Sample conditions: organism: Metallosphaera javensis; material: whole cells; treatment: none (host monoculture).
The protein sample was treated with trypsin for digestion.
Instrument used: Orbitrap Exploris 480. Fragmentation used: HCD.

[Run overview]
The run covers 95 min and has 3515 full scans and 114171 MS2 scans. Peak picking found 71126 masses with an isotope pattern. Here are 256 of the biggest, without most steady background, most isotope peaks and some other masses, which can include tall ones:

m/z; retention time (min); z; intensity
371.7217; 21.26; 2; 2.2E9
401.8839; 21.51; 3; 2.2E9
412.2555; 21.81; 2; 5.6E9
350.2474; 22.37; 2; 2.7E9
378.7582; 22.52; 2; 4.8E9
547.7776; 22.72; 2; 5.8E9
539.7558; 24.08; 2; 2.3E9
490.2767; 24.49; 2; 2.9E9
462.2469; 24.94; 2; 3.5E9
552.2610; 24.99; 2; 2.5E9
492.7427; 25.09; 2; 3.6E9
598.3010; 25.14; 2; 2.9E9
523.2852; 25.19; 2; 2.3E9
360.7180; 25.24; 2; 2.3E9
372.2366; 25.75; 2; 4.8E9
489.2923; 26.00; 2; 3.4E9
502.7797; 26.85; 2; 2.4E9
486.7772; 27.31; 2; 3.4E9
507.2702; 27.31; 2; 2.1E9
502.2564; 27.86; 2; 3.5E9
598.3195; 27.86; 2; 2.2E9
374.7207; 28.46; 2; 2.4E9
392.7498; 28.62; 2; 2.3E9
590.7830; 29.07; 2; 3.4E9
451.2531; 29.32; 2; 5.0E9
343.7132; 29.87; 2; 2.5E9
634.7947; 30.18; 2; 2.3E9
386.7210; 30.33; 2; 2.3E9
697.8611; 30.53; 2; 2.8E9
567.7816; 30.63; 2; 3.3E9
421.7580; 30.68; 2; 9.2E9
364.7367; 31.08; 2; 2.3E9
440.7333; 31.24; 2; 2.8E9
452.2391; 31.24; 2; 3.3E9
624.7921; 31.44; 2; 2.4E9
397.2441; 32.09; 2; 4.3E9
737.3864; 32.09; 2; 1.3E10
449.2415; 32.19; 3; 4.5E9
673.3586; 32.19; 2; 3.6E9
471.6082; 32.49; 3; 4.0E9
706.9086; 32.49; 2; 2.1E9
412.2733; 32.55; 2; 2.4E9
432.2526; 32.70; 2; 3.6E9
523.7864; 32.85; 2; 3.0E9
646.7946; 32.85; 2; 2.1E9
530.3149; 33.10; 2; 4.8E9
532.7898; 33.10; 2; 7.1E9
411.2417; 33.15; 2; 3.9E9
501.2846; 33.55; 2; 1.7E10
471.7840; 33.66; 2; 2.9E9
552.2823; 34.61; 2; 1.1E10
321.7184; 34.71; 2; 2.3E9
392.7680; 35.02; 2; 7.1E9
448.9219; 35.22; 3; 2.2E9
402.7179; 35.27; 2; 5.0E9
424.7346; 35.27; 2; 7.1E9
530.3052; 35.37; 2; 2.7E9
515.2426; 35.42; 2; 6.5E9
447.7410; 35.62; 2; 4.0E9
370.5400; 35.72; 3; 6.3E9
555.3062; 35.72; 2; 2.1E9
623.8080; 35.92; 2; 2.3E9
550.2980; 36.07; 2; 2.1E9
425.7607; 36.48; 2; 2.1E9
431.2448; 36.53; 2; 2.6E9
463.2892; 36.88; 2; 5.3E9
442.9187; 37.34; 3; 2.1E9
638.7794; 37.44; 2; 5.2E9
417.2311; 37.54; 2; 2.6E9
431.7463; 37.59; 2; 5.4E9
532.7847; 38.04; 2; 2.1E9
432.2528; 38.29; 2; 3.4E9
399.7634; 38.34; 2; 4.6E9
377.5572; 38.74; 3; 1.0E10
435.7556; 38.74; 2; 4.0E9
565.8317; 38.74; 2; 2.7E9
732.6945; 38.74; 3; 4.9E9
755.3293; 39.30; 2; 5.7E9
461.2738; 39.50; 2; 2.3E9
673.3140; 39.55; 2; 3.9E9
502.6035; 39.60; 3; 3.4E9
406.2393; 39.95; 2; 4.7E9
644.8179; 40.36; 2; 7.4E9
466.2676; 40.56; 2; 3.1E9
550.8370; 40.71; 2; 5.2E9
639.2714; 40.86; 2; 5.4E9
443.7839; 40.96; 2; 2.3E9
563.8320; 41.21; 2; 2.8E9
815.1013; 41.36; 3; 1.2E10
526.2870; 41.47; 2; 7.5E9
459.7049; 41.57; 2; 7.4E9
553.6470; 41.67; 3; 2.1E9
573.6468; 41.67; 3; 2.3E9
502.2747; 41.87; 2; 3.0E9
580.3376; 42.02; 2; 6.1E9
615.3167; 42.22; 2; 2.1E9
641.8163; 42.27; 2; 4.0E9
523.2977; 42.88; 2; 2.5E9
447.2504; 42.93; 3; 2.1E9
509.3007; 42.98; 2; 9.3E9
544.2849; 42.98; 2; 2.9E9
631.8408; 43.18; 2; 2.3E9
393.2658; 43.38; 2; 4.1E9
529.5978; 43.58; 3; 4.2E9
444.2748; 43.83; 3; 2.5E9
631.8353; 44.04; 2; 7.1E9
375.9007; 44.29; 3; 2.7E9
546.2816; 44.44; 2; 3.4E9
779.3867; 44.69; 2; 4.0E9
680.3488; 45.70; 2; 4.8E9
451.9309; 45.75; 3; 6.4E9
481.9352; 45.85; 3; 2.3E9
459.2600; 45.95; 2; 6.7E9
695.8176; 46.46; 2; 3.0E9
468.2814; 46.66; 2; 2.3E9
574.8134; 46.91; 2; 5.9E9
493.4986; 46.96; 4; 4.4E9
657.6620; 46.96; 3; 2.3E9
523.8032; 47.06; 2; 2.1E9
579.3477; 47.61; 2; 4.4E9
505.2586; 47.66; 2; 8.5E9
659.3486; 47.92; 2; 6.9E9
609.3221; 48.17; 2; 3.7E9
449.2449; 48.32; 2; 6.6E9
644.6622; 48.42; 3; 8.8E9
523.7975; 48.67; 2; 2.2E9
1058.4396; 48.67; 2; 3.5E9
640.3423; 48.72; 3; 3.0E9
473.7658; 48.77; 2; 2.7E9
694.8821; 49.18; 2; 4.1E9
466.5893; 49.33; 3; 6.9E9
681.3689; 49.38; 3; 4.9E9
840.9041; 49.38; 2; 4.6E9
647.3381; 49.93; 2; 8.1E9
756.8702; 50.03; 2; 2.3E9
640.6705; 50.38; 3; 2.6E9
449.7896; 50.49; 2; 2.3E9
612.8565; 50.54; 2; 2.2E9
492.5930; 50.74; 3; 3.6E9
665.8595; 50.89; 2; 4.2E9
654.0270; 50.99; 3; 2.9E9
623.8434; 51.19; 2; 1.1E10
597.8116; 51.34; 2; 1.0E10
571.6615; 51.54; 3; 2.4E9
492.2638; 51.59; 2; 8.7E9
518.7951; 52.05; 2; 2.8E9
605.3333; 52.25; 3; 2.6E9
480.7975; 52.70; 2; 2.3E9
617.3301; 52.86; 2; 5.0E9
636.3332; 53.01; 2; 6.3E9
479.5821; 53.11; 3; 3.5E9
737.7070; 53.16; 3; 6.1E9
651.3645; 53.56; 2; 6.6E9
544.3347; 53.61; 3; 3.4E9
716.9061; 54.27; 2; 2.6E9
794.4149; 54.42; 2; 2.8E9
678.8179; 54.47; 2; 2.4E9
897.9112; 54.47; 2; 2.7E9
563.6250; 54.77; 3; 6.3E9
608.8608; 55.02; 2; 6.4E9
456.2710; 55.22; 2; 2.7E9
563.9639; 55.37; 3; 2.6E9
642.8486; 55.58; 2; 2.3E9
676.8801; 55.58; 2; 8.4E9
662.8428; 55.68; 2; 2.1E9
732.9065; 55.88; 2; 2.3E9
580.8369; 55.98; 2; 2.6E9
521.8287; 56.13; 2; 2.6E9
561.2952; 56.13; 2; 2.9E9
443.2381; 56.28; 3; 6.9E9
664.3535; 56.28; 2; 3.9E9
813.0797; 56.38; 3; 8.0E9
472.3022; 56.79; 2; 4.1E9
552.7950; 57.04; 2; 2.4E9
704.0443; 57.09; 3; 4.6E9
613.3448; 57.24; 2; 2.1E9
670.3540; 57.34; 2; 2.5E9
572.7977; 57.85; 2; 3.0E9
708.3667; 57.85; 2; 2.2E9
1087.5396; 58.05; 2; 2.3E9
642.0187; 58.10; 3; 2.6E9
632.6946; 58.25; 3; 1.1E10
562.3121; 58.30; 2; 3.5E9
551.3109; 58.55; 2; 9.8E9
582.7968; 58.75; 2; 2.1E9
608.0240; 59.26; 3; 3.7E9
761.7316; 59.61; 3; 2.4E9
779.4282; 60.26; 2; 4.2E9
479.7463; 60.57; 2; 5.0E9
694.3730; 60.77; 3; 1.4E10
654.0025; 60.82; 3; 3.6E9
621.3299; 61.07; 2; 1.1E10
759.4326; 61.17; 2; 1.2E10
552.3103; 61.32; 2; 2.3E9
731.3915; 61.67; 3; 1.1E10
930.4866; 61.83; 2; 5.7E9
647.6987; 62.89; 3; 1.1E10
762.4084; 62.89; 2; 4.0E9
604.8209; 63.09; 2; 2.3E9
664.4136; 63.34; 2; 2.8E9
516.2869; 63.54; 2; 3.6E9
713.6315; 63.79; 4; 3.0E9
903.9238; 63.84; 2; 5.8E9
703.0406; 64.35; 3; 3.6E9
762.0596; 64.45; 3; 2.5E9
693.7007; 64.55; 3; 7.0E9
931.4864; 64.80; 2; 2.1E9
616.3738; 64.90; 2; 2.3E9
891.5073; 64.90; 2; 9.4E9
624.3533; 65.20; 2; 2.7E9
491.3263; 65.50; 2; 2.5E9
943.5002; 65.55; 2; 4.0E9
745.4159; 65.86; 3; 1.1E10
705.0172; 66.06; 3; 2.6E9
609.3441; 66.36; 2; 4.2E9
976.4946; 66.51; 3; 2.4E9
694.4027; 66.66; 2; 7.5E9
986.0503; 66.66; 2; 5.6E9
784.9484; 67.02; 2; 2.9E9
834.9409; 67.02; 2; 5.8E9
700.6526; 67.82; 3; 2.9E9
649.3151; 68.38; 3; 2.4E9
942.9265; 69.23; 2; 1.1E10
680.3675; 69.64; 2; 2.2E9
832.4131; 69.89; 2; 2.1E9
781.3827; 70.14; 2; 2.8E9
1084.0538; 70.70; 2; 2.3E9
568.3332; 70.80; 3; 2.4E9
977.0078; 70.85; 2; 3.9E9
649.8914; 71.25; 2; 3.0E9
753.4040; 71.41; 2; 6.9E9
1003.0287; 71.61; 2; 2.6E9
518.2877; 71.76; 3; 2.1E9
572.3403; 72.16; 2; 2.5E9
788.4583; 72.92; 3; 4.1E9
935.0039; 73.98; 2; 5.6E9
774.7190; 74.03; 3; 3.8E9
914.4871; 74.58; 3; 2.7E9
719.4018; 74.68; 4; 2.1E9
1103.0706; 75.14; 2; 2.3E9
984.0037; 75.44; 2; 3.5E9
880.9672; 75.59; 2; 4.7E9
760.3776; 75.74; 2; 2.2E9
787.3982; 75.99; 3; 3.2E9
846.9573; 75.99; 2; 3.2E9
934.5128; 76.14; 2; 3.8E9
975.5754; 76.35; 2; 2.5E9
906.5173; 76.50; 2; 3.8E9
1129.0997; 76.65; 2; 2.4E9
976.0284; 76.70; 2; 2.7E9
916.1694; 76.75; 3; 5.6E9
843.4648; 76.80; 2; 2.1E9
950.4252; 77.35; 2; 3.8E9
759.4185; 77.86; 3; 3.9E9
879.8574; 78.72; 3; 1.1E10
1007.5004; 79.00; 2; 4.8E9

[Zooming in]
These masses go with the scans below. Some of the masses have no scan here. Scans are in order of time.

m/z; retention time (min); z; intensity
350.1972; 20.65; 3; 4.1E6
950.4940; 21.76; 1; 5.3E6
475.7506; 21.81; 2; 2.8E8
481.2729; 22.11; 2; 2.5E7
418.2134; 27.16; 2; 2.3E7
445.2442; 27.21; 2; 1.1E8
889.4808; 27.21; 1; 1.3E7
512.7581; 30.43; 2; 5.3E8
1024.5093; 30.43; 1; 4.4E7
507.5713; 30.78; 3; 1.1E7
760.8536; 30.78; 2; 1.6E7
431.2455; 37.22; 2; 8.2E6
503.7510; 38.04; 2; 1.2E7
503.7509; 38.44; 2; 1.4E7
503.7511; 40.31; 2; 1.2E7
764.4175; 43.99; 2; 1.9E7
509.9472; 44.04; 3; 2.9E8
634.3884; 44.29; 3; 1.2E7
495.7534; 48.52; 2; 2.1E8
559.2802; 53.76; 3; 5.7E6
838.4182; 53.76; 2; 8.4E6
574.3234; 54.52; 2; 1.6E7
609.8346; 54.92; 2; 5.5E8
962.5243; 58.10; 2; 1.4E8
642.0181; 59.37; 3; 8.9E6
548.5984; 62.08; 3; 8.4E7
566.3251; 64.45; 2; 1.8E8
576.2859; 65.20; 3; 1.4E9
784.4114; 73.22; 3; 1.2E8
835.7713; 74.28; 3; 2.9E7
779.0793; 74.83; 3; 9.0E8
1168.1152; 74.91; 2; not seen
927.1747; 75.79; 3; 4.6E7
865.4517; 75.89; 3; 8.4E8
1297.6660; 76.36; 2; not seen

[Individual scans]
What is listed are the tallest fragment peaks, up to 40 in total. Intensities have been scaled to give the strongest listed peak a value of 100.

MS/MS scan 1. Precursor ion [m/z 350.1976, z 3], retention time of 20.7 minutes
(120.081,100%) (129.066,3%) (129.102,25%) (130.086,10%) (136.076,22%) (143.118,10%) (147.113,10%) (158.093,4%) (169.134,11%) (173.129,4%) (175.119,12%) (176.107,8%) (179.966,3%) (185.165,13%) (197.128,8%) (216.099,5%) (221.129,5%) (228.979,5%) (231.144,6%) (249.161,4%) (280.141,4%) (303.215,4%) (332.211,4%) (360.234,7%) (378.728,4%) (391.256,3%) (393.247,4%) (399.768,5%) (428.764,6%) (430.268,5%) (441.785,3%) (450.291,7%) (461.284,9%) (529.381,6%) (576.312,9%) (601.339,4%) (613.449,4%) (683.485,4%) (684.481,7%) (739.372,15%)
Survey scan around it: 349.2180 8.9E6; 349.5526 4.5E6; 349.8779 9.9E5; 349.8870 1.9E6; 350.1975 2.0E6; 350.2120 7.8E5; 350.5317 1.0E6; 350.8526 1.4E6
Labelled peaks: immonium Y (136.076); y_1-NH3 (158.093); a_2 (169.134); y_1 (175.119); b_2 (197.128); y_4^2 (231.144); y_5-NH3^2 (280.141); y_2 (303.215); y_3 (360.234); y_4 (461.284); y_5 (576.312); y_6 (739.372)
Possible identities:
* PVIYDTGKR: almost certain, 99%

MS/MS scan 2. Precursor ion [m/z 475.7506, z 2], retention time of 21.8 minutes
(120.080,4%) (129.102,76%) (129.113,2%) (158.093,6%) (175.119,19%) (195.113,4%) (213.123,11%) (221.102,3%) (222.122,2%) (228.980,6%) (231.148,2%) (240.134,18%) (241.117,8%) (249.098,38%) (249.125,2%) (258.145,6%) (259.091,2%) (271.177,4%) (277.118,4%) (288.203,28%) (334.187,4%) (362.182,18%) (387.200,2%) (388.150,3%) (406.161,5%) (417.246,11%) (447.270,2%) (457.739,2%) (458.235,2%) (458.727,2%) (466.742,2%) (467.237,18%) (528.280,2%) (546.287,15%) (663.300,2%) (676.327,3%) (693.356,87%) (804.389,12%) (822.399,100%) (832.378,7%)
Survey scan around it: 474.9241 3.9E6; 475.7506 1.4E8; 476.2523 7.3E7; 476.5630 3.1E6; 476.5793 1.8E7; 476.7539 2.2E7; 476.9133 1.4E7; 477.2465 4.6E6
Labelled peaks: immonium F (120.080); immonium R (129.113); y_1-NH3 (158.093); y_1 (175.119); b_2-H2O (240.134); b_2-NH3 (241.117); internal-EF-CO (249.125); b_2 (258.145); internal-EE (259.091); y_2-NH3 (271.177); internal-EF (277.118); y_2 (288.203); b_3-H2O (387.200); internal-EFE-H2O (388.150); internal-EFE (406.161); y_3 (417.246); precursor-H2O^2 (466.742); precursor-NH3^2 (467.237); y_4-H2O (528.280); y_4 (546.287); b_5 (663.300); y_5-NH3 (676.327); y_5 (693.356); y_6-H2O (804.389); y_6 (822.399)
Possible identities:
* KEFEELR: almost certain, 99%

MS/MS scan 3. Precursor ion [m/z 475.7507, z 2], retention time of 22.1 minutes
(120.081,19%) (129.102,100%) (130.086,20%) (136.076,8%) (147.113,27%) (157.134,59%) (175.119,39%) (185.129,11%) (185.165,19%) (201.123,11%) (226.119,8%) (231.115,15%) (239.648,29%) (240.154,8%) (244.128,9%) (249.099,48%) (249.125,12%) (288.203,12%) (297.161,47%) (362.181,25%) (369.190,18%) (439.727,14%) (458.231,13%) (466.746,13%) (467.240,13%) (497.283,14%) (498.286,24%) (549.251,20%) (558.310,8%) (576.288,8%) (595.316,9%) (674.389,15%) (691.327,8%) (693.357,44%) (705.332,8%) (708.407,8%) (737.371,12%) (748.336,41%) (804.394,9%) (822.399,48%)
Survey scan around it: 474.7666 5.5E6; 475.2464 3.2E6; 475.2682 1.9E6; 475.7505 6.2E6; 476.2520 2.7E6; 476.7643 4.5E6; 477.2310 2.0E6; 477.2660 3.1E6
Same precursor as scan 2 and at about the same time. Recurring here: that scan's y_1, y_2, y_5 and y_6.
Labelled peaks: immonium F (120.081); y_1 (175.119); y_2 (288.203); precursor-H2O^2 (466.746); precursor-NH3^2 (467.240); y_5 (693.357); y_6-H2O (804.394); y_6 (822.399)
Possible identities:
* KEFEELR: highly likely, 95%

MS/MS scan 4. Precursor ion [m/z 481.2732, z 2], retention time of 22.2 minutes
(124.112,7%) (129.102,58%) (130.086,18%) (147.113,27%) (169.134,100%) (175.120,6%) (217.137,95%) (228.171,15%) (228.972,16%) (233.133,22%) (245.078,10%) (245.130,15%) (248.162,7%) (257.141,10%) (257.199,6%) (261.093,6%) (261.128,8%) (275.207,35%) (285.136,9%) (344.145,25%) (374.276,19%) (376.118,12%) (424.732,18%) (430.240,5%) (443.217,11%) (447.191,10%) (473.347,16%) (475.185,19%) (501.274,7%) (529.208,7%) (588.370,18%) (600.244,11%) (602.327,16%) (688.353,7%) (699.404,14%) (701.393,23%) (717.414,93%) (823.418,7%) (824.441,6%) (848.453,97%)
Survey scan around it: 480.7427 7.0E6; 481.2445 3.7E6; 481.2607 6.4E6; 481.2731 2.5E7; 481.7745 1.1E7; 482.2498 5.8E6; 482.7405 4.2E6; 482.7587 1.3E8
Labelled peaks: y_1-H2O (129.102); y_1-NH3 (130.086); y_1 (147.113); a_2 (217.137); internal-VK (228.171); internal-ED (245.078); b_2 (245.130); y_2-H2O (257.199); internal-ME (261.093); y_2 (275.207); internal-EDV (344.145); y_3 (374.276); internal-MED (376.118); y_7^2 (424.732); internal-EDVV (443.217); y_4 (473.347); internal-MEDV (475.185); y_5 (588.370); y_6-H2O (699.404); y_6 (717.414); y_7 (848.453)
Possible identities:
* IMEDVVKK: almost certain, 99%

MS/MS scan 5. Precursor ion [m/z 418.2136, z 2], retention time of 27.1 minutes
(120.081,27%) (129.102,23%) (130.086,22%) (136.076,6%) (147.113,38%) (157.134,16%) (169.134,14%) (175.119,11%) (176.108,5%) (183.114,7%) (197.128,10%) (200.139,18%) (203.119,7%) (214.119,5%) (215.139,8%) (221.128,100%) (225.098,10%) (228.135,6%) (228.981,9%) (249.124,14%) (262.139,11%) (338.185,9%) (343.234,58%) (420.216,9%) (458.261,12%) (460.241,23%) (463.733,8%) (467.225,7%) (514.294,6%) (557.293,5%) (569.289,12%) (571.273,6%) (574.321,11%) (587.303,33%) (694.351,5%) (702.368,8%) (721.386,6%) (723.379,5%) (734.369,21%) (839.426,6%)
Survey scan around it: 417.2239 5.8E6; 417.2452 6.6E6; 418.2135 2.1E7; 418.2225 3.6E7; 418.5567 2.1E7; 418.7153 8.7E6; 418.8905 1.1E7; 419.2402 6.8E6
Labelled peaks: immonium F (120.081); y_1-H2O (129.102); y_1-NH3 (130.086); y_1 (147.113); internal-PV-CO (169.134); internal-PV (197.128); a_2 (221.128); b_2 (249.124); y_3 (343.234); y_4 (458.261); y_5-H2O (569.289); y_5 (587.303); y_6 (734.369)
Possible identities:
* TFEDPVK: almost certain, 99%

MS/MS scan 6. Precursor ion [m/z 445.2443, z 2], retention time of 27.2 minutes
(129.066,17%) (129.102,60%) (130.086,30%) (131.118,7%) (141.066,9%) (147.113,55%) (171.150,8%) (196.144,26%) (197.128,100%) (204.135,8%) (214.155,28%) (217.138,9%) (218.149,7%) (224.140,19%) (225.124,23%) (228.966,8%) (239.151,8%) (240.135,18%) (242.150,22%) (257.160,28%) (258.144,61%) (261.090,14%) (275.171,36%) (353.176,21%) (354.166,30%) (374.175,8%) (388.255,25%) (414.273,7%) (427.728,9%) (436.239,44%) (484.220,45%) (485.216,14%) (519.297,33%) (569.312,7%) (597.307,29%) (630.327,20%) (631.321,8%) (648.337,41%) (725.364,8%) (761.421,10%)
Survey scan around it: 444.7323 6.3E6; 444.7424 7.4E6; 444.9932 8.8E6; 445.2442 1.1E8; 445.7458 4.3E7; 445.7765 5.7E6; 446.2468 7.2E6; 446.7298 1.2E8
Labelled peaks: y_1-H2O (129.102); y_1-NH3 (130.086); y_1 (147.113); a_2 (214.155); b_2-H2O (224.140); b_2-NH3 (225.124); b_2 (242.150); y_2-H2O (257.160); y_2-NH3 (258.144); internal-EM (261.090); y_2 (275.171); b_3-NH3 (354.166); internal-LEM (374.175); y_3 (388.255); precursor-H2O^2 (436.239); b_4-H2O (484.220); y_4 (519.297); b_5-H2O (597.307); y_5-H2O (630.327); y_5 (648.337); b_6-H2O (725.364); y_6 (761.421)
Possible identities:
* QLEMIQK: almost certain, 98%

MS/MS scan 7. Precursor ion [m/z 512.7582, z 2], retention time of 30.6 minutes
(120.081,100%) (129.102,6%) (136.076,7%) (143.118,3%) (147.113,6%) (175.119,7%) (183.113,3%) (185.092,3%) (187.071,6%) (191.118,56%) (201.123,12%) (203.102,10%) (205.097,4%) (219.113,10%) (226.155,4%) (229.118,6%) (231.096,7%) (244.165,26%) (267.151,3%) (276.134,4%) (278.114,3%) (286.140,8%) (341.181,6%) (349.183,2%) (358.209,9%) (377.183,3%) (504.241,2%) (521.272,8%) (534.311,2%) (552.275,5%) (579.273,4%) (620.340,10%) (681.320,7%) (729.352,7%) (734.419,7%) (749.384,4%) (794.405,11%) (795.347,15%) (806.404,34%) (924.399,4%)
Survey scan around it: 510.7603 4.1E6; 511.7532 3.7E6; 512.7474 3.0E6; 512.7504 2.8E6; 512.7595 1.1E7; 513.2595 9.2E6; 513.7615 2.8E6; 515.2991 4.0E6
Labelled peaks: immonium F (120.081); y_1-H2O (129.102); immonium Y (136.076); y_1 (147.113); internal-GE (187.071); a_2 (191.118); internal-EV-CO (201.123); internal-FG (205.097); b_2 (219.113); y_2-H2O (226.155); internal-EV (229.118); y_2 (244.165); b_3 (276.134); internal-YN (278.114); internal-GEV (286.140); y_3-NH3 (341.181); y_3 (358.209); internal-VYN (377.183); b_5 (504.241); y_4 (521.272); y_5 (620.340); y_6 (749.384); y_7 (806.404)
Possible identities:
* AFGEVYNPK: almost certain, 99%

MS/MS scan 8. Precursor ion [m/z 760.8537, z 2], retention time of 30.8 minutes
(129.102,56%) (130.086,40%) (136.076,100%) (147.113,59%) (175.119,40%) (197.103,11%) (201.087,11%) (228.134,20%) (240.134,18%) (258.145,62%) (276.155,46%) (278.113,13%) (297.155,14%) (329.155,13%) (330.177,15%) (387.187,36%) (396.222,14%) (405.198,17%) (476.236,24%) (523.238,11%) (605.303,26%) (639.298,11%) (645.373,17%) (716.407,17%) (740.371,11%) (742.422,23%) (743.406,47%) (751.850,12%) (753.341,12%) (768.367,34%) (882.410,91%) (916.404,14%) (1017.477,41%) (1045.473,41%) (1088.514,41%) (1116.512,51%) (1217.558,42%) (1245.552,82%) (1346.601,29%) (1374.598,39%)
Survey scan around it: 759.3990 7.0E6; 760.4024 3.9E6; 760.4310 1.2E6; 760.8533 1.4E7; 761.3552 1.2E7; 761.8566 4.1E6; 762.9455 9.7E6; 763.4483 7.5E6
Labelled peaks: y_1-H2O (129.102); y_1-NH3 (130.086); immonium Y (136.076); y_1 (147.113); b_2-NH3 (197.103); internal-AE (201.087); y_2-H2O (258.145); y_2 (276.155); internal-YN (278.113); b_3 (329.155); y_3-H2O (387.187); y_3 (405.198); y_4 (476.236); b_8^2 (523.238); b_5 (605.303); y_5 (639.298); a_6 (740.371); precursor-H2O^2 (751.850); y_6 (753.341); b_6 (768.367); b_7 (882.410); y_7 (916.404); a_8 (1017.477); b_8 (1045.473); a_9 (1088.514); b_9 (1116.512); a_10 (1217.558); b_10 (1245.552); a_11 (1346.601); b_11 (1374.598)
Possible identities:
* GRDYLYNYAEEK: almost certain, 99%

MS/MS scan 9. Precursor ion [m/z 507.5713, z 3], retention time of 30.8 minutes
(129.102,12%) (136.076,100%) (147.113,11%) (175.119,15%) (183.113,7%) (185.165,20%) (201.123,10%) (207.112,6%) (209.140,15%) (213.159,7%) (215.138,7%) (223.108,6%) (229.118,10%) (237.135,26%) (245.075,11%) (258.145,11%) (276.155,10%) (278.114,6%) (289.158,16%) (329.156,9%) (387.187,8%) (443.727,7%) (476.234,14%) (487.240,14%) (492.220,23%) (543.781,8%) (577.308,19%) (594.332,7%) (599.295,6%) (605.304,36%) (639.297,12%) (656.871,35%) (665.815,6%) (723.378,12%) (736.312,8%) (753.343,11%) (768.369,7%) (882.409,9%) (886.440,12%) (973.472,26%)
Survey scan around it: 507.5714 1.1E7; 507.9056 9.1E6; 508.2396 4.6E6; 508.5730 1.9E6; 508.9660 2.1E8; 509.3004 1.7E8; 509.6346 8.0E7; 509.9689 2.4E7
Same neutral mass as scan 8, in a different charge state and at about the same time. Shared peaks include that scan's b_5, b_6, b_7, y_1, y_2, y_4, y_5 and y_6.
Labelled peaks: y_1-H2O (129.102); immonium Y (136.076); y_1 (147.113); y_2-H2O (258.145); y_2 (276.155); internal-YN (278.114); b_3 (329.156); y_3-H2O (387.187); y_4 (476.234); b_4 (492.220); a_5 (577.308); b_5 (605.304); y_5 (639.297); y_6-NH3 (736.312); y_6 (753.343); b_6 (768.369); b_7 (882.409)
Possible identities:
* GRDYLYNYAEEK: almost certain, 99%

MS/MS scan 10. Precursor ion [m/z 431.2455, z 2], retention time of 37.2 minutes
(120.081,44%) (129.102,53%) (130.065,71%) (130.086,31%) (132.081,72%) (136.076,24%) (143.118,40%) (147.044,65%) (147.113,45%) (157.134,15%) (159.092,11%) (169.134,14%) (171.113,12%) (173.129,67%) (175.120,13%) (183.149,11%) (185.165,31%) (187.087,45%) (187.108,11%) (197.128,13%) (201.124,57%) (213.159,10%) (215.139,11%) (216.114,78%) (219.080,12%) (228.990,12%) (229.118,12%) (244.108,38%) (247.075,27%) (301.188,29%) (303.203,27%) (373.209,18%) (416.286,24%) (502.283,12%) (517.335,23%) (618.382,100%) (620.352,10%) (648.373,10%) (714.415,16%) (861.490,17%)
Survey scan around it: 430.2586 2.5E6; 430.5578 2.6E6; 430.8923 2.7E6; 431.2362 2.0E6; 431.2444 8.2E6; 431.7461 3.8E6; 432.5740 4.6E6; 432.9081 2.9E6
Labelled peaks: y_1-H2O (129.102); y_1-NH3 (130.086); y_1 (147.113); immonium W (159.092); a_2 (216.114); b_2 (244.108); y_3 (303.203); internal-TTLG (373.209); y_4 (416.286); y_5 (517.335); y_6 (618.382)
Possible identities:
* GWTTLGVK: almost certain, 99%

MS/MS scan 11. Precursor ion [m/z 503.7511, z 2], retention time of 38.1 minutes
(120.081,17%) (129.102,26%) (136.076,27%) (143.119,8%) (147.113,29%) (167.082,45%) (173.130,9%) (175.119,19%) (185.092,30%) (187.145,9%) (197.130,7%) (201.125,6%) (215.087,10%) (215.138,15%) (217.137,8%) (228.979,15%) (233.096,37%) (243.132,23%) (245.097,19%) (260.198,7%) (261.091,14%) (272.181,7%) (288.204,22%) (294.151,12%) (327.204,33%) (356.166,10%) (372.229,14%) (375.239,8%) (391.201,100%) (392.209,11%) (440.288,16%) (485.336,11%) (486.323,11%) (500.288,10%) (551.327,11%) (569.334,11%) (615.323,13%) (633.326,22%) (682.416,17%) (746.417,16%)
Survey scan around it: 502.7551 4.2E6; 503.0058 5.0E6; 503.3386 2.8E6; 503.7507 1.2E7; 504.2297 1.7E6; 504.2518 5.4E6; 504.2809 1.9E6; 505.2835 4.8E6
Labelled peaks: y_1-H2O (129.102); y_1 (147.113); a_2 (233.096); b_2 (261.091); y_2 (294.151); y_3-CH4SO (327.204); b_3-H2O (356.166); y_3 (391.201); y_4-CH4SO (440.288); y_5-CH4SO (569.334); y_5-H2O (615.323); y_5 (633.326); y_6-CH4SO (682.416); y_6 (746.417)
Possible identities:
* EMIELPM[+15.9949]K: almost certain, 98%

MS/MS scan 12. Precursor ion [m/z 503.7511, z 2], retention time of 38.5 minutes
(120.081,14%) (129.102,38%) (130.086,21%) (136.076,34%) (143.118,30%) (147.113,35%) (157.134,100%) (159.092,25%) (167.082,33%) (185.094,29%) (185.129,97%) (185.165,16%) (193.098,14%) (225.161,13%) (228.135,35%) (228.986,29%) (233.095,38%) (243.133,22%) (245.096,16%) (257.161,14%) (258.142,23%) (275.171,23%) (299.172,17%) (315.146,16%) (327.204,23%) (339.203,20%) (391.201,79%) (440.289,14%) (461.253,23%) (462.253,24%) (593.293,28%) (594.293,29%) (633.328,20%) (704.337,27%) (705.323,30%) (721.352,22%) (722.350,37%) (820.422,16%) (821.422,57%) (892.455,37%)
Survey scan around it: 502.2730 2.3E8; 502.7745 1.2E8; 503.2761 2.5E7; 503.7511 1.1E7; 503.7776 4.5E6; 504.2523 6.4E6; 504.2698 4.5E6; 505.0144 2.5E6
Same precursor as scan 11 and at about the same time. Recurring here: scan 11's y_1, y_3 and y_5.
Labelled peaks: y_1-H2O (129.102); y_1-NH3 (130.086); y_1 (147.113); a_2 (233.095); y_3-CH4SO (327.204); y_3 (391.201); y_4-CH4SO (440.289); y_5 (633.328)
Possible identities:
* EMIELPM[+15.9949]K: highly likely, 90%

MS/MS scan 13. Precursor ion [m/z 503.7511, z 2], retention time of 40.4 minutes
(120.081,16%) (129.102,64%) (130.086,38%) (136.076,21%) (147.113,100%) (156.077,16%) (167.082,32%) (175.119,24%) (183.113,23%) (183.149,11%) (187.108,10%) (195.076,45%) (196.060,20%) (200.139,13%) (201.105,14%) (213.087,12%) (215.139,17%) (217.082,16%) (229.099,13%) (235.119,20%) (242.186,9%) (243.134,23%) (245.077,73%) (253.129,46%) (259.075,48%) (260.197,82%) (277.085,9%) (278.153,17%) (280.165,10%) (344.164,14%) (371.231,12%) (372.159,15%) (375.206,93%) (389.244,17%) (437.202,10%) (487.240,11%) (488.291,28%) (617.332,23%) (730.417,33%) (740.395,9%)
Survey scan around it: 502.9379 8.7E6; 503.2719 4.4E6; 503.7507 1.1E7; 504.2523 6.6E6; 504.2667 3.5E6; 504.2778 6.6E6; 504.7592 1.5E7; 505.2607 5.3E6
Labelled peaks: y_1-H2O (129.102); y_1-NH3 (130.086); y_1 (147.113); b_2-CH4SO (213.087); b_2-H2O (259.075); b_2 (277.085); y_2 (278.153); b_3-H2O (372.159); y_3 (375.206); y_4 (488.291); y_5 (617.332); y_6 (730.417)
Possible identities:
* EM[+15.9949]IELPMK: almost certain, 99%

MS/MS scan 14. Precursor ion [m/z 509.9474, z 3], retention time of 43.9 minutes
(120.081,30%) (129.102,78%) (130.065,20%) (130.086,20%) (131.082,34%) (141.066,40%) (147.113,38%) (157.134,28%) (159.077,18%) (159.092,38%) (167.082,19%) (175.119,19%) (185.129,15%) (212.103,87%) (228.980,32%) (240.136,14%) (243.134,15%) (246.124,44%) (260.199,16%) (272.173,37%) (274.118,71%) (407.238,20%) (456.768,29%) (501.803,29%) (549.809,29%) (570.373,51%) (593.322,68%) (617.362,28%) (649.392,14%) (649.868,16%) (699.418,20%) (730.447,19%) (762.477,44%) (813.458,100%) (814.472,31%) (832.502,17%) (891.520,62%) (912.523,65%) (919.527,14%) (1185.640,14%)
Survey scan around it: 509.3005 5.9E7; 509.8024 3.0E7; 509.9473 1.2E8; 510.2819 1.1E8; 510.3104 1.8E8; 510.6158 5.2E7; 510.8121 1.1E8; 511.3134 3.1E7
Labelled peaks: a_2 (131.082); b_2-H2O (141.066); internal-AL-CO (157.134); b_2 (159.077); immonium W (159.092); y_1 (175.119); internal-AL (185.129); b_3-H2O (212.103); internal-SW-CO (246.124); y_2 (272.173); internal-SW (274.118); y_7^2 (407.238); y_8^2 (456.768); y_9^2 (549.809); y_5 (570.373); y_10^2 (593.322); y_11^2 (649.868); y_6 (699.418); y_7 (813.458); y_8 (912.523); y_10 (1185.640)
Possible identities:
* GTALSWVNEGLKPR: almost certain, 99%

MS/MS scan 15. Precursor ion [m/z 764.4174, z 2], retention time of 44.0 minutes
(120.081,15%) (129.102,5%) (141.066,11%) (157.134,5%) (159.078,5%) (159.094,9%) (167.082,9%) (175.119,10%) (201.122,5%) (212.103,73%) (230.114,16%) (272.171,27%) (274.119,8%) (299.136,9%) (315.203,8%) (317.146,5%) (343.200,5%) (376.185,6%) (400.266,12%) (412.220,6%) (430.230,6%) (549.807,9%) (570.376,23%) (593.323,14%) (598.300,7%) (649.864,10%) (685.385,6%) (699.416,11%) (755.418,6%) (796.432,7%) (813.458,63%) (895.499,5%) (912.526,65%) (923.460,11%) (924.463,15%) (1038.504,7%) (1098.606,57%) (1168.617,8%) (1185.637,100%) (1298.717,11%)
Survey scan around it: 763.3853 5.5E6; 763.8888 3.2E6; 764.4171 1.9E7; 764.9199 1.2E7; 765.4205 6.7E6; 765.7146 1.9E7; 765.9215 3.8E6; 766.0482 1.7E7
The same neutral mass as scan 14, at another charge and at about the same time. Recurring here: that scan's y_5, y_6, y_7, y_8, y_9^2, y_10, y_10^2 and y_11^2.
Labelled peaks: b_2-H2O (141.066); b_2 (159.078); immonium W (159.094); y_1 (175.119); internal-LS (201.122); b_3-H2O (212.103); b_3 (230.114); y_2 (272.171); internal-SW (274.119); a_4 (315.203); b_4 (343.200); y_3 (400.266); b_5-H2O (412.220); b_5 (430.230); y_9^2 (549.807); y_5 (570.376); y_10^2 (593.323); b_6-H2O (598.300); y_11^2 (649.864); y_12^2 (685.385); y_6 (699.416); precursor-H2O^2 (755.418); y_7-NH3 (796.432); y_7 (813.458); y_8-NH3 (895.499); y_8 (912.526); y_9 (1098.606); y_10-NH3 (1168.617); y_10 (1185.637); y_11 (1298.717)
Possible identities:
* GTALSWVNEGLKPR: almost certain, 99%

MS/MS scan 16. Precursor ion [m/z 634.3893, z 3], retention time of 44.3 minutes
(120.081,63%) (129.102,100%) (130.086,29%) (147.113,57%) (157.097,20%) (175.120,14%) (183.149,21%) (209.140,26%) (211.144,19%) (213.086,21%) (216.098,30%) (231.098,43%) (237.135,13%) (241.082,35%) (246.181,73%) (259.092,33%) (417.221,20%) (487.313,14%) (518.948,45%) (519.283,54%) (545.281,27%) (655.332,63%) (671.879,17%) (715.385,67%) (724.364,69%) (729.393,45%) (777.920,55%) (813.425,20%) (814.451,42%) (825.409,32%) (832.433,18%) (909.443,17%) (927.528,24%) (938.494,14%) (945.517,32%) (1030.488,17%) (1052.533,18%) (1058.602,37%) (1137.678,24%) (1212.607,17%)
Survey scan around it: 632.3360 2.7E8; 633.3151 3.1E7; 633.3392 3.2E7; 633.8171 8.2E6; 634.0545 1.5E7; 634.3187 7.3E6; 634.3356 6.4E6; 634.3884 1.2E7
Labelled peaks: nothing assigned
Possible identities: no peptide assigned
Part of the spectrum fits: KVIAIHTPLLVGLQGGQR (3+), giving y_1 (175.120); y_4 (417.221); y_5 (545.281); y_7 (715.385); y_8 (814.451); y_11 (1137.678)

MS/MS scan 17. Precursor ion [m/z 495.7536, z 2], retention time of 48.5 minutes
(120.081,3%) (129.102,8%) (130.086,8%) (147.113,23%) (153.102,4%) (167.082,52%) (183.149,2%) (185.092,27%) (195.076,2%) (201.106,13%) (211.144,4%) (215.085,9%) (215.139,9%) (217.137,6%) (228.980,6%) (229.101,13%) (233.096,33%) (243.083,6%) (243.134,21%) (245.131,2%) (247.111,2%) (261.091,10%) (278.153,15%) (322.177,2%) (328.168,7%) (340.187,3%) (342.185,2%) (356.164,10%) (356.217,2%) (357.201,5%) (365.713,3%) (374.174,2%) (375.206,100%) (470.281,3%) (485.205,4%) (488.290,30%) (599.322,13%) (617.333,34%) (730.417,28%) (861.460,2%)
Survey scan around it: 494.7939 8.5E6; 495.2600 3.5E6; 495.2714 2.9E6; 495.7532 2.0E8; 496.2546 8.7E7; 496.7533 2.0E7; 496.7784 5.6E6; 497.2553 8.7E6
Relative to scan 11, this peptide measures about 16.00 Da lighter. Shared peaks include that scan's b_2 and y_1. Moved by the same mass: that scan's y_2 to 278.153, y_3 to 375.206, y_5 to 617.333, y_6 to 730.417.
Labelled peaks: y_1-H2O (129.102); y_1-NH3 (130.086); y_1 (147.113); internal-LP-CO (183.149); internal-PM-CO (201.106); internal-LP (211.144); internal-IE-CO (215.139); internal-MI-CO (217.137); internal-PM (229.101); a_2 (233.096); b_2-H2O (243.083); internal-IE (243.134); internal-MI (245.131); b_2 (261.091); y_2 (278.153); internal-ELP-H2O (322.177); internal-ELP (340.187); internal-LPM (342.185); b_3-H2O (356.164); internal-IEL (356.217); y_6-NH3^2 (357.201); y_6^2 (365.713); b_3 (374.174); y_3 (375.206); y_4-H2O (470.281); b_4-H2O (485.205); y_4 (488.290); y_5-H2O (599.322); y_5 (617.333); y_6 (730.417); y_7 (861.460)
Possible identities:
* EMIELPMK: almost certain, 99%

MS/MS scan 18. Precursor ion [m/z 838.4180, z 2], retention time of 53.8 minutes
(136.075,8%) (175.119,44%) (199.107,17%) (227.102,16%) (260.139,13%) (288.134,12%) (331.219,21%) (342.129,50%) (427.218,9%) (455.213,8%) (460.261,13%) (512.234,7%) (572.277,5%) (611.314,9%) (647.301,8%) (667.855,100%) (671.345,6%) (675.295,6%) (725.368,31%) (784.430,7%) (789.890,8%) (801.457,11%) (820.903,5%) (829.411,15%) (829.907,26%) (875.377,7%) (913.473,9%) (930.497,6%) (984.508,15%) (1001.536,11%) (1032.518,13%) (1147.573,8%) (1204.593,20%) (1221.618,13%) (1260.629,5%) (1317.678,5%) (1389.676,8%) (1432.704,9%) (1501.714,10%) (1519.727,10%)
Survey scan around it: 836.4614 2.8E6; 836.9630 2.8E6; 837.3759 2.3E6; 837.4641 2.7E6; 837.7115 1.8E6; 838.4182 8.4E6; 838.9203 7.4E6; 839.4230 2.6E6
Labelled peaks: immonium Y (136.075); y_1 (175.119); a_2 (199.107); b_2 (227.102); y_2 (331.219); b_3 (342.129); a_4 (427.218); b_4 (455.213); y_3 (460.261); b_5 (512.234); y_4-NH3 (572.277); y_10^2 (611.314); a_6 (647.301); y_11^2 (667.855); y_5-NH3 (671.345); b_6 (675.295); y_12^2 (725.368); y_6-NH3 (784.430); y_13^2 (789.890); y_6 (801.457); precursor-H2O^2 (829.411); precursor-NH3^2 (829.907); b_8 (875.377); y_7-NH3 (913.473); y_7 (930.497); y_8-NH3 (984.508); y_8 (1001.536); y_9-NH3 (1147.573); y_10-NH3 (1204.593); y_10 (1221.618); y_11-NH3 (1317.678); y_12-NH3 (1432.704); b_13 (1501.714)
Possible identities:
* PEDLGYAELVEERR: almost certain, 99%

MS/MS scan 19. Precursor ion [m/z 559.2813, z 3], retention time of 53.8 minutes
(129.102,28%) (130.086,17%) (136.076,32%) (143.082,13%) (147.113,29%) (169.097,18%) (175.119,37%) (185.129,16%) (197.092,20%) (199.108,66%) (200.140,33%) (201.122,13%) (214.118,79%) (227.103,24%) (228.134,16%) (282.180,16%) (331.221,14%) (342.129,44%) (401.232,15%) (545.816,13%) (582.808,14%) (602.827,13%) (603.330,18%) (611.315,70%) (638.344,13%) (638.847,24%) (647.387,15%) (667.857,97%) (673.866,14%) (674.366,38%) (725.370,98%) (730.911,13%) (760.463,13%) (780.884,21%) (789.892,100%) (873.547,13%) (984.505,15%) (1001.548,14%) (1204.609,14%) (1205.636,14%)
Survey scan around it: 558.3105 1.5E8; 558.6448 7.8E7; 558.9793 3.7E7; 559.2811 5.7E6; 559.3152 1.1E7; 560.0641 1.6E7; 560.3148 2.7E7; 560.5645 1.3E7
Same neutral mass as scan 18, at another charge and at about the same time. Shared peaks include scan 18's b_2, b_3, y_1, y_2, y_10^2, y_11^2, y_12^2 and y_13^2.
Labelled peaks: immonium Y (136.076); y_1 (175.119); a_2 (199.108); b_2 (227.103); y_2 (331.221); b_3 (342.129); y_6^2 (401.232); y_9^2 (582.808); y_10^2 (611.315); y_11^2 (667.857); y_12^2 (725.370); y_13-H2O^2 (780.884); y_13^2 (789.892); y_8-NH3 (984.505)
Possible identities:
* PEDLGYAELVEERR: almost certain, 99%

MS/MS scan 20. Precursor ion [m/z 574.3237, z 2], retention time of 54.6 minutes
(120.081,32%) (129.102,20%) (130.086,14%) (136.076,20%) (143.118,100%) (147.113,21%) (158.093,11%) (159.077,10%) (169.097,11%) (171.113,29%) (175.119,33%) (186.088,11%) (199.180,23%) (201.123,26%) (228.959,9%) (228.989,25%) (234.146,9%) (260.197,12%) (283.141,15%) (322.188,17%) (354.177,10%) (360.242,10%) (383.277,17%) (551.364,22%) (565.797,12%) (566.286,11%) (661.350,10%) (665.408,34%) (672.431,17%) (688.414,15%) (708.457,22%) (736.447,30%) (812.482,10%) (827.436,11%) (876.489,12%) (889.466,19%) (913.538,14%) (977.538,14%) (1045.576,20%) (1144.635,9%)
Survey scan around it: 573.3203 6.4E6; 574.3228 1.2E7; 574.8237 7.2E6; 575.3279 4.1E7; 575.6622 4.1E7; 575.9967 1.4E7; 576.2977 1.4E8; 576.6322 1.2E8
Labelled peaks: y_1-H2O (129.102); y_1-NH3 (130.086); a_2 (143.118); y_1 (147.113); b_2 (171.113); y_2 (260.197); y_6 (672.431); y_8 (876.489); y_9-CH4SO (913.538); y_9 (977.538)
Possible identities:
* GITGM[+15.9949]ALDILK: almost certain, 99%

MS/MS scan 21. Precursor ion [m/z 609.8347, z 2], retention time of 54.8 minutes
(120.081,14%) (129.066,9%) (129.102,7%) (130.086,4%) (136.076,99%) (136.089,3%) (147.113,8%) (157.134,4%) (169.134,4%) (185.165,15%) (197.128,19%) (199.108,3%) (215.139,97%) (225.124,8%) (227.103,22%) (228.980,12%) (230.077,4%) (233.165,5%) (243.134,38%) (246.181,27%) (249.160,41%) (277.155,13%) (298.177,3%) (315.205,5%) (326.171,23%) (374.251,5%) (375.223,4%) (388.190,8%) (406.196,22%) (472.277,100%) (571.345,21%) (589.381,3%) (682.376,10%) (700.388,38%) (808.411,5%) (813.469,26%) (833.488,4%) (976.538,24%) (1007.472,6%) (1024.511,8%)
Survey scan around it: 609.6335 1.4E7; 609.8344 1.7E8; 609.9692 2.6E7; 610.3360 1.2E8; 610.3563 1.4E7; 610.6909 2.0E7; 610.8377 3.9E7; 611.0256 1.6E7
Labelled peaks: y_1-H2O (129.102); y_1-NH3 (130.086); immonium Y (136.076); y_1 (147.113); internal-VP-CO (169.134); internal-VP (197.128); internal-PE-CO (199.108); a_2 (215.139); b_2-H2O (225.124); internal-PE (227.103); b_2 (243.134); y_2 (246.181); internal-IY-CO (249.160); internal-IY (277.155); internal-EVP (326.171); y_3 (375.223); b_3-H2O (388.190); b_3 (406.196); y_4 (472.277); y_5 (571.345); y_6-H2O (682.376); y_6 (700.388); y_7 (813.469); y_8 (976.538)
Possible identities:
* EIYIEVPEVK: almost certain, 99%

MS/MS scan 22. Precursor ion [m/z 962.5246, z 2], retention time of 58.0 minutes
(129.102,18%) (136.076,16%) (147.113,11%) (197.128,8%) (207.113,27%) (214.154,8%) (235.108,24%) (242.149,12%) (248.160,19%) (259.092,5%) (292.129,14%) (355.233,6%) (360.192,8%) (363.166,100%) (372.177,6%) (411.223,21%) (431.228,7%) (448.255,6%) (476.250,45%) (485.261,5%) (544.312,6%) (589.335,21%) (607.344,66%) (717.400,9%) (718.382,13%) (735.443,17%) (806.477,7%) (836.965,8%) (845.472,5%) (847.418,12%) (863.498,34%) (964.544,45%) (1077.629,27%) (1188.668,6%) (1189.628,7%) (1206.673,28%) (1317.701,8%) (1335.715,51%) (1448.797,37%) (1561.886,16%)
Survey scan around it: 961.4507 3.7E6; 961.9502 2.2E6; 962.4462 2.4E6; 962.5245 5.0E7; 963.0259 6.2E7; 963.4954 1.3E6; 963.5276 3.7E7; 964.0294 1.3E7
Labelled peaks: nothing assigned
Possible identities: no confident match

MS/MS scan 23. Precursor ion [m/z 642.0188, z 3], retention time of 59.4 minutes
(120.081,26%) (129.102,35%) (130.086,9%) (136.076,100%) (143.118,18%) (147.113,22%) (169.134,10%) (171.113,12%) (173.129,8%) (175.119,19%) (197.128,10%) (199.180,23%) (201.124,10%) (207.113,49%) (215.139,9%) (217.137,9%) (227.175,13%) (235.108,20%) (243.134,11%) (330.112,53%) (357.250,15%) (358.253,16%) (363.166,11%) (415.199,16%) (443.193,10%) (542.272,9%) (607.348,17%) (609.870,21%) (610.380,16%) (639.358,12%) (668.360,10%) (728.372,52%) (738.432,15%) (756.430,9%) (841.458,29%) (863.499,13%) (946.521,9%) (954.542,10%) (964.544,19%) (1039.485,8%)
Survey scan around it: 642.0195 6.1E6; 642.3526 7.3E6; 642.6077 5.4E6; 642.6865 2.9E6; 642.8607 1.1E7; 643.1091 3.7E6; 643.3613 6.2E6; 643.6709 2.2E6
Labelled peaks: y_1-H2O (129.102); y_1-NH3 (130.086); immonium Y (136.076); y_1 (147.113); a_2 (207.113); b_2 (235.108); b_3 (363.166); y_5 (607.348); y_8 (863.499); y_9 (964.544)
Possible identities:
* AYQLVEE[+14.0157]LTGAKPVYTK: less likely, 15%
* AYQLVE[+14.0157]ELTGAKPVYTK: less likely, 15%
The fragments leave the site open.

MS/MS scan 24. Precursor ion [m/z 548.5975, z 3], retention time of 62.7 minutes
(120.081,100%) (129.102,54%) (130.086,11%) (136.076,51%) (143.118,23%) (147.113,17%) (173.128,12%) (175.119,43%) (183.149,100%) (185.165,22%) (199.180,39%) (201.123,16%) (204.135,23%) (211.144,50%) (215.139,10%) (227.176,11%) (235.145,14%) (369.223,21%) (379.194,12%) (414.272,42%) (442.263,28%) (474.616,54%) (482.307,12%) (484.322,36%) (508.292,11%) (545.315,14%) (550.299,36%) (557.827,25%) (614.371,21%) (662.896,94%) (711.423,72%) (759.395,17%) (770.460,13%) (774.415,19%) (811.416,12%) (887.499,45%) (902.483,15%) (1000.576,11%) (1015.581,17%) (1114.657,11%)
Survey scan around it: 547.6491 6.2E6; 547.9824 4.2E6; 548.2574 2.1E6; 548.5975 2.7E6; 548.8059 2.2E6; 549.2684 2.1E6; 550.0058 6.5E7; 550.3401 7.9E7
Labelled peaks: immonium F (120.081); a_2 (129.102); y_1 (175.119); y_4 (545.315); y_6 (811.416)
Possible identities:
* GVFDDGELHEWLAR: about even, 60%

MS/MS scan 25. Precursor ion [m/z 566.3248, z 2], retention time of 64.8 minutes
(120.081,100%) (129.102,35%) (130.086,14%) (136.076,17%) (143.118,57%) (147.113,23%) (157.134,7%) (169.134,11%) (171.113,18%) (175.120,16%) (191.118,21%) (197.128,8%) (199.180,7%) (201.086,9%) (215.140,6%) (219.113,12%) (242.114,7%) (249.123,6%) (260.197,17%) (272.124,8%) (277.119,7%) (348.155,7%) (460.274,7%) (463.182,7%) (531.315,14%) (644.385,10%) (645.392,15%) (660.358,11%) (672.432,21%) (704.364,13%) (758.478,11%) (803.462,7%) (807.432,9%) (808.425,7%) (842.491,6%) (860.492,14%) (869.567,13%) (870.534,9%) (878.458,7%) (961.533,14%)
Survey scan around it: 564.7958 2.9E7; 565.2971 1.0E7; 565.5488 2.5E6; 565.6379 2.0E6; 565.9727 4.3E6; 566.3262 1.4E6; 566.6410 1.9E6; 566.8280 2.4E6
Against scan 20, this peptide measures about 16.00 Da lighter. Recurring here: that scan's b_2, y_1, y_2 and y_6. Shifted by that mass: scan 20's y_8 to 860.492, y_9 to 961.533.
Labelled peaks: y_1-H2O (129.102); y_1-NH3 (130.086); a_2 (143.118); y_1 (147.113); b_2 (171.113); y_2 (260.197); y_6 (672.432); y_7 (803.462); y_8 (860.492); y_9 (961.533)
Possible identities:
* GITGMALDILK: almost certain, 99%
Looks chimeric with: LKDFEAIAFEAAELK (3+), giving y_4 (460.274); y_5 (531.315); y_6 (660.358); b_6 (704.364); y_8 (878.458)

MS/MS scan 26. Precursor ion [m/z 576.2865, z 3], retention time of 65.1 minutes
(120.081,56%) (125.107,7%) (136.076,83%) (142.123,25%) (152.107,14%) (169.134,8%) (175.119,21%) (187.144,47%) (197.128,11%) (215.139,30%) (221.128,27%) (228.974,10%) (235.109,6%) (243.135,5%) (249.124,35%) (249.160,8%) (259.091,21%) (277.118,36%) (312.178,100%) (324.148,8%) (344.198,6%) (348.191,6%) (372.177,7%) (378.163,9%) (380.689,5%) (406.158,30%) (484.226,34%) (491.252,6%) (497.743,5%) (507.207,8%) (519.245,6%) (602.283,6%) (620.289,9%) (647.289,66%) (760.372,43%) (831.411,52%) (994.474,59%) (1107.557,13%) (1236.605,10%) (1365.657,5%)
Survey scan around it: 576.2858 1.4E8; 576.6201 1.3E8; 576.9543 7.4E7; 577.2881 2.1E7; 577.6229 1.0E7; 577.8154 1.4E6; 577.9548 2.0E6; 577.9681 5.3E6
Labelled peaks: nothing assigned
Possible identities: none found

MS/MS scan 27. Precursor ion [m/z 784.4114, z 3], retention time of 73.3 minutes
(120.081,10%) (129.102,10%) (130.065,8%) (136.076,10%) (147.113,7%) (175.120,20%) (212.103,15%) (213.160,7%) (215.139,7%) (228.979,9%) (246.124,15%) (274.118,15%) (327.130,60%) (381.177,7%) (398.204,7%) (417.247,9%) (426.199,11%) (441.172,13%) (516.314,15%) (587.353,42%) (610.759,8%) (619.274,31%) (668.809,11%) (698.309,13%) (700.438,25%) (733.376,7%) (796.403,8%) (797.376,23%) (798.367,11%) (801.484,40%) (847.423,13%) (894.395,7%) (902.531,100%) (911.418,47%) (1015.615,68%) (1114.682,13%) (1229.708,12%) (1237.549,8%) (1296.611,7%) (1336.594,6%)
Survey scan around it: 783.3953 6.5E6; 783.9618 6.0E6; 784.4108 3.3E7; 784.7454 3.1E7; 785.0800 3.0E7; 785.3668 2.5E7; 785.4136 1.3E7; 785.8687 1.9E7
Labelled peaks: y_1 (175.120); internal-NP (212.103); internal-VI (213.160); internal-IT (215.139); internal-PND (327.130); y_3 (417.247); internal-PNDV (426.199); internal-NPND (441.172); y_4 (516.314); y_5 (587.353); b_11-NH3^2 (610.759); b_11^2 (619.274); b_12^2 (668.809); b_6 (698.309); y_6 (700.438); b_7-CH4SO (733.376); b_7 (797.376); y_7 (801.484); b_8-CH4SO (847.423); b_8-NH3 (894.395); y_8 (902.531); b_8 (911.418); y_9 (1015.615); y_10 (1114.682); y_11 (1229.708); b_11 (1237.549)
Possible identities:
* IGHM[+15.9949]GWVNPNDVITTIAVLER: almost certain, 99%

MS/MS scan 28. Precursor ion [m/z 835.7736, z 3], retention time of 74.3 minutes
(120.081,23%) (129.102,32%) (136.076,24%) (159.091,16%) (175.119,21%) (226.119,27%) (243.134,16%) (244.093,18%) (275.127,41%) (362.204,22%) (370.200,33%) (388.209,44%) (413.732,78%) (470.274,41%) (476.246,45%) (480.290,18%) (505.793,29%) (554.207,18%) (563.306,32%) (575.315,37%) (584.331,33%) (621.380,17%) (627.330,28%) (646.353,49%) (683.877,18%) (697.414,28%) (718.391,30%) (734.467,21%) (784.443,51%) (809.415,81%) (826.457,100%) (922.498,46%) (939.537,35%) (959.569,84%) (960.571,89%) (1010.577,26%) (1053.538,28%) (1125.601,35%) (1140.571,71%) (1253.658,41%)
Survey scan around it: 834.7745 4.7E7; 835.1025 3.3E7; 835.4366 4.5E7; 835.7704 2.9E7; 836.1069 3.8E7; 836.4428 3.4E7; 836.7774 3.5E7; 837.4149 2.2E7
Labelled peaks: nothing assigned
Possible identities: none found

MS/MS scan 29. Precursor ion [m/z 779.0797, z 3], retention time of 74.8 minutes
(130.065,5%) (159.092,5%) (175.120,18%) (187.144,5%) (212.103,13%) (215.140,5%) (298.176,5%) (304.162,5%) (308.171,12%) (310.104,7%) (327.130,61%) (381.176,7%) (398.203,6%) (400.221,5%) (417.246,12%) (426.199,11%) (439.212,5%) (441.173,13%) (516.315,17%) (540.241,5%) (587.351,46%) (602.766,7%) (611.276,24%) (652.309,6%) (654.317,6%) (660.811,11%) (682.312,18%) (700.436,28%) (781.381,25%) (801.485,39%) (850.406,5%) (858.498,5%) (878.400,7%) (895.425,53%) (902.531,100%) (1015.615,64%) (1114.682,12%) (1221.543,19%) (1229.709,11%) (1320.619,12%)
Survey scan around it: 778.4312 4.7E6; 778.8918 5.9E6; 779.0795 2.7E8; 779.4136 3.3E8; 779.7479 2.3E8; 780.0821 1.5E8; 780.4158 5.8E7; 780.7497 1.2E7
Against scan 27, the neutral mass is about 16.00 Da lighter. Shared peaks include that scan's y_4, y_5, y_6, y_7, y_8, y_9, y_10 and y_11. Shifted by that mass, divided by the ion's charge: scan 27's b_6 to 682.312, b_7 to 781.381, b_8 to 895.425, b_11 to 1221.543, b_11^2 to 611.276.
Labelled peaks: immonium W (159.092); y_1 (175.120); internal-IT-CO (187.144); internal-NP (212.103); internal-IT (215.140); y_2 (304.162); b_3 (308.171); internal-PND (327.130); y_3-NH3 (400.221); y_3 (417.246); internal-PNDV (426.199); b_4 (439.212); internal-NPND (441.173); y_4 (516.315); y_5 (587.351); b_11-NH3^2 (602.766); b_11^2 (611.276); a_6 (654.317); b_12^2 (660.811); b_6 (682.312); y_6 (700.436); b_7 (781.381); y_7 (801.485); b_8-NH3 (878.400); b_8 (895.425); y_8 (902.531); y_9 (1015.615); y_10 (1114.682); b_11 (1221.543); y_11 (1229.709); b_12 (1320.619)
Possible identities:
* IGHMGWVNPNDVITTIAVLER: almost certain, 99%

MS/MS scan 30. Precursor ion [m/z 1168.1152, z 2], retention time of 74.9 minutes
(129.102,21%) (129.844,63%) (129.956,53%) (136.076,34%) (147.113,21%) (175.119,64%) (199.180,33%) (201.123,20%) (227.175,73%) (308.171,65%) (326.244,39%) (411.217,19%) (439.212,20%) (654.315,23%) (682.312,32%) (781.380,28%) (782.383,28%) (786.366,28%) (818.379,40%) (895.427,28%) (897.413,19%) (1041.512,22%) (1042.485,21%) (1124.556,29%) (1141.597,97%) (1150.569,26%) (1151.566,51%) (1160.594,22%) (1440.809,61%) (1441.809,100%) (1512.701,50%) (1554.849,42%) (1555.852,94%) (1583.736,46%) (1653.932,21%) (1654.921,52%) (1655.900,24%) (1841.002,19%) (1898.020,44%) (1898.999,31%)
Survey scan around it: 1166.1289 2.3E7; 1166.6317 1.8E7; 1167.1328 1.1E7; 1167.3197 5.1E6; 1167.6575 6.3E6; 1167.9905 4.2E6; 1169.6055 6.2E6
The same neutral mass as scan 29, in a different charge state and at about the same time. Recurring here: scan 29's b_3, b_4, b_6, b_7, b_8 and y_1.
Labelled peaks: y_1 (175.119); b_3 (308.171); a_4 (411.217); b_4 (439.212); a_6 (654.315); b_6 (682.312); b_7 (781.380); b_7 13C (782.383); b_8 (895.427); y_13 (1440.809); y_13 13C (1441.809); y_14 (1554.849); y_15 (1653.932)
Possible identities:
* IGHMGWVNPNDVITTIAVLER: highly likely, 90%

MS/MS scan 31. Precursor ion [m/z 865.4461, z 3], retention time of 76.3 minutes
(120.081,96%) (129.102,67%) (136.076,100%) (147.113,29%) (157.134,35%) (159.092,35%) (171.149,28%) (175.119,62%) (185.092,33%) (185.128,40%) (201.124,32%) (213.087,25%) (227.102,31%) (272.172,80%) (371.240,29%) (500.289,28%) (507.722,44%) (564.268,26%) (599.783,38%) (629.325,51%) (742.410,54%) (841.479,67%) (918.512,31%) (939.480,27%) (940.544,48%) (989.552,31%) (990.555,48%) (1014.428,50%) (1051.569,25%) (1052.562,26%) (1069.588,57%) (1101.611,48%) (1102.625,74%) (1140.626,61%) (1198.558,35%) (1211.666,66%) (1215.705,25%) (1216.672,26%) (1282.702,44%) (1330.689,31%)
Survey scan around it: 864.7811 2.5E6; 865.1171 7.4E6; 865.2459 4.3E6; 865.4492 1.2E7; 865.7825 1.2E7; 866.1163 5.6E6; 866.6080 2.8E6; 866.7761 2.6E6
Labelled peaks: immonium F (120.081); y_1-H2O (129.102); immonium Y (136.076); y_1 (147.113); a_2 (171.149); y_2-NH3 (201.124); y_11 (1101.611)
Possible identities:
* VVGFDVVEVSPSYDPSEITSVLGAK: about even, 60%

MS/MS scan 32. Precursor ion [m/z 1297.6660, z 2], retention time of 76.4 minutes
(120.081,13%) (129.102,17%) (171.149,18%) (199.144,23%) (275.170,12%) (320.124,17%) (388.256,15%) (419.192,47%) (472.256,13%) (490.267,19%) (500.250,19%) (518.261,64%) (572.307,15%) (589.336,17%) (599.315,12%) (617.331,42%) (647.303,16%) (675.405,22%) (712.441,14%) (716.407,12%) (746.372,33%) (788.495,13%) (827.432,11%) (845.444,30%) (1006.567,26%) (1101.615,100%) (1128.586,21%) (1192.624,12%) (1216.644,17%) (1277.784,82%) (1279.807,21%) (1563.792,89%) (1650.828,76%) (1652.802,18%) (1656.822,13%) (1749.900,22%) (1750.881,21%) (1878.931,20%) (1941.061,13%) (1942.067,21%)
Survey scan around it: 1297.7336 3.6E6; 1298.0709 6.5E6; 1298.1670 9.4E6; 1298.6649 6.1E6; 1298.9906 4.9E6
Labelled peaks: immonium F (120.081); y_1-H2O (129.102); a_2 (171.149); b_2 (199.144); y_3 (275.170); internal-GFD (320.124); y_4 (388.256); internal-VGFD (419.192); a_5 (490.267); b_5-H2O (500.250); b_5 (518.261); a_6 (589.336); b_6-H2O (599.315); b_6 (617.331); y_7 (675.405); b_7 (716.407); y_8 (788.495); b_8-H2O (827.432); b_8 (845.444); y_11 (1101.615); b_11 (1128.586); y_12 (1216.644); y_15 (1563.792); y_16 (1650.828); y_17 (1749.900); y_18 (1878.931)
Possible identities:
* VVGFDVVEVSPSYDPSEITSVLGAK: almost certain, 99%

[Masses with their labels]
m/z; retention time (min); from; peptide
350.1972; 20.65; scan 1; PVIYDTGKR
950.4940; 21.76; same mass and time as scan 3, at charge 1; KEFEELR
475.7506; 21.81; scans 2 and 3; KEFEELR
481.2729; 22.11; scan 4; IMEDVVKK
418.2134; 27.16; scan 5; TFEDPVK
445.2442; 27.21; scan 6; QLEMIQK
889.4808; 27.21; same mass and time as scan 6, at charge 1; QLEMIQK
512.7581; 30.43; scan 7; AFGEVYNPK
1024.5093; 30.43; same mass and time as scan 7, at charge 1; AFGEVYNPK
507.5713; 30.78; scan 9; GRDYLYNYAEEK
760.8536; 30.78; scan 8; GRDYLYNYAEEK
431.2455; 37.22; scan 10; GWTTLGVK
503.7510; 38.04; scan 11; EMIELPM[+15.9949]K
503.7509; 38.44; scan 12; EMIELPM[+15.9949]K
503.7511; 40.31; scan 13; EM[+15.9949]IELPMK
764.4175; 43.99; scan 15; GTALSWVNEGLKPR
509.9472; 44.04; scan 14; GTALSWVNEGLKPR
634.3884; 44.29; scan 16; unknown
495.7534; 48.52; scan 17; EMIELPMK
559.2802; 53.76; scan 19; PEDLGYAELVEERR
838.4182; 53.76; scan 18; PEDLGYAELVEERR
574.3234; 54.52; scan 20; GITGM[+15.9949]ALDILK
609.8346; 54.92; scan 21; EIYIEVPEVK
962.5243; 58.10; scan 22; unknown
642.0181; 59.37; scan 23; AYQLVEE[+14.0157]LTGAKPVYTK (only a guess)
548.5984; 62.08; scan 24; GVFDDGELHEWLAR (uncertain)
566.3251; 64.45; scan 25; GITGMALDILK
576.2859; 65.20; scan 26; unknown
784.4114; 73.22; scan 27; IGHM[+15.9949]GWVNPNDVITTIAVLER
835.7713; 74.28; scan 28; unknown
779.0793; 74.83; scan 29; IGHMGWVNPNDVITTIAVLER
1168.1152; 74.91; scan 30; IGHMGWVNPNDVITTIAVLER
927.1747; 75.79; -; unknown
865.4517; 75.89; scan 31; VVGFDVVEVSPSYDPSEITSVLGAK (uncertain)
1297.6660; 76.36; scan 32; VVGFDVVEVSPSYDPSEITSVLGAK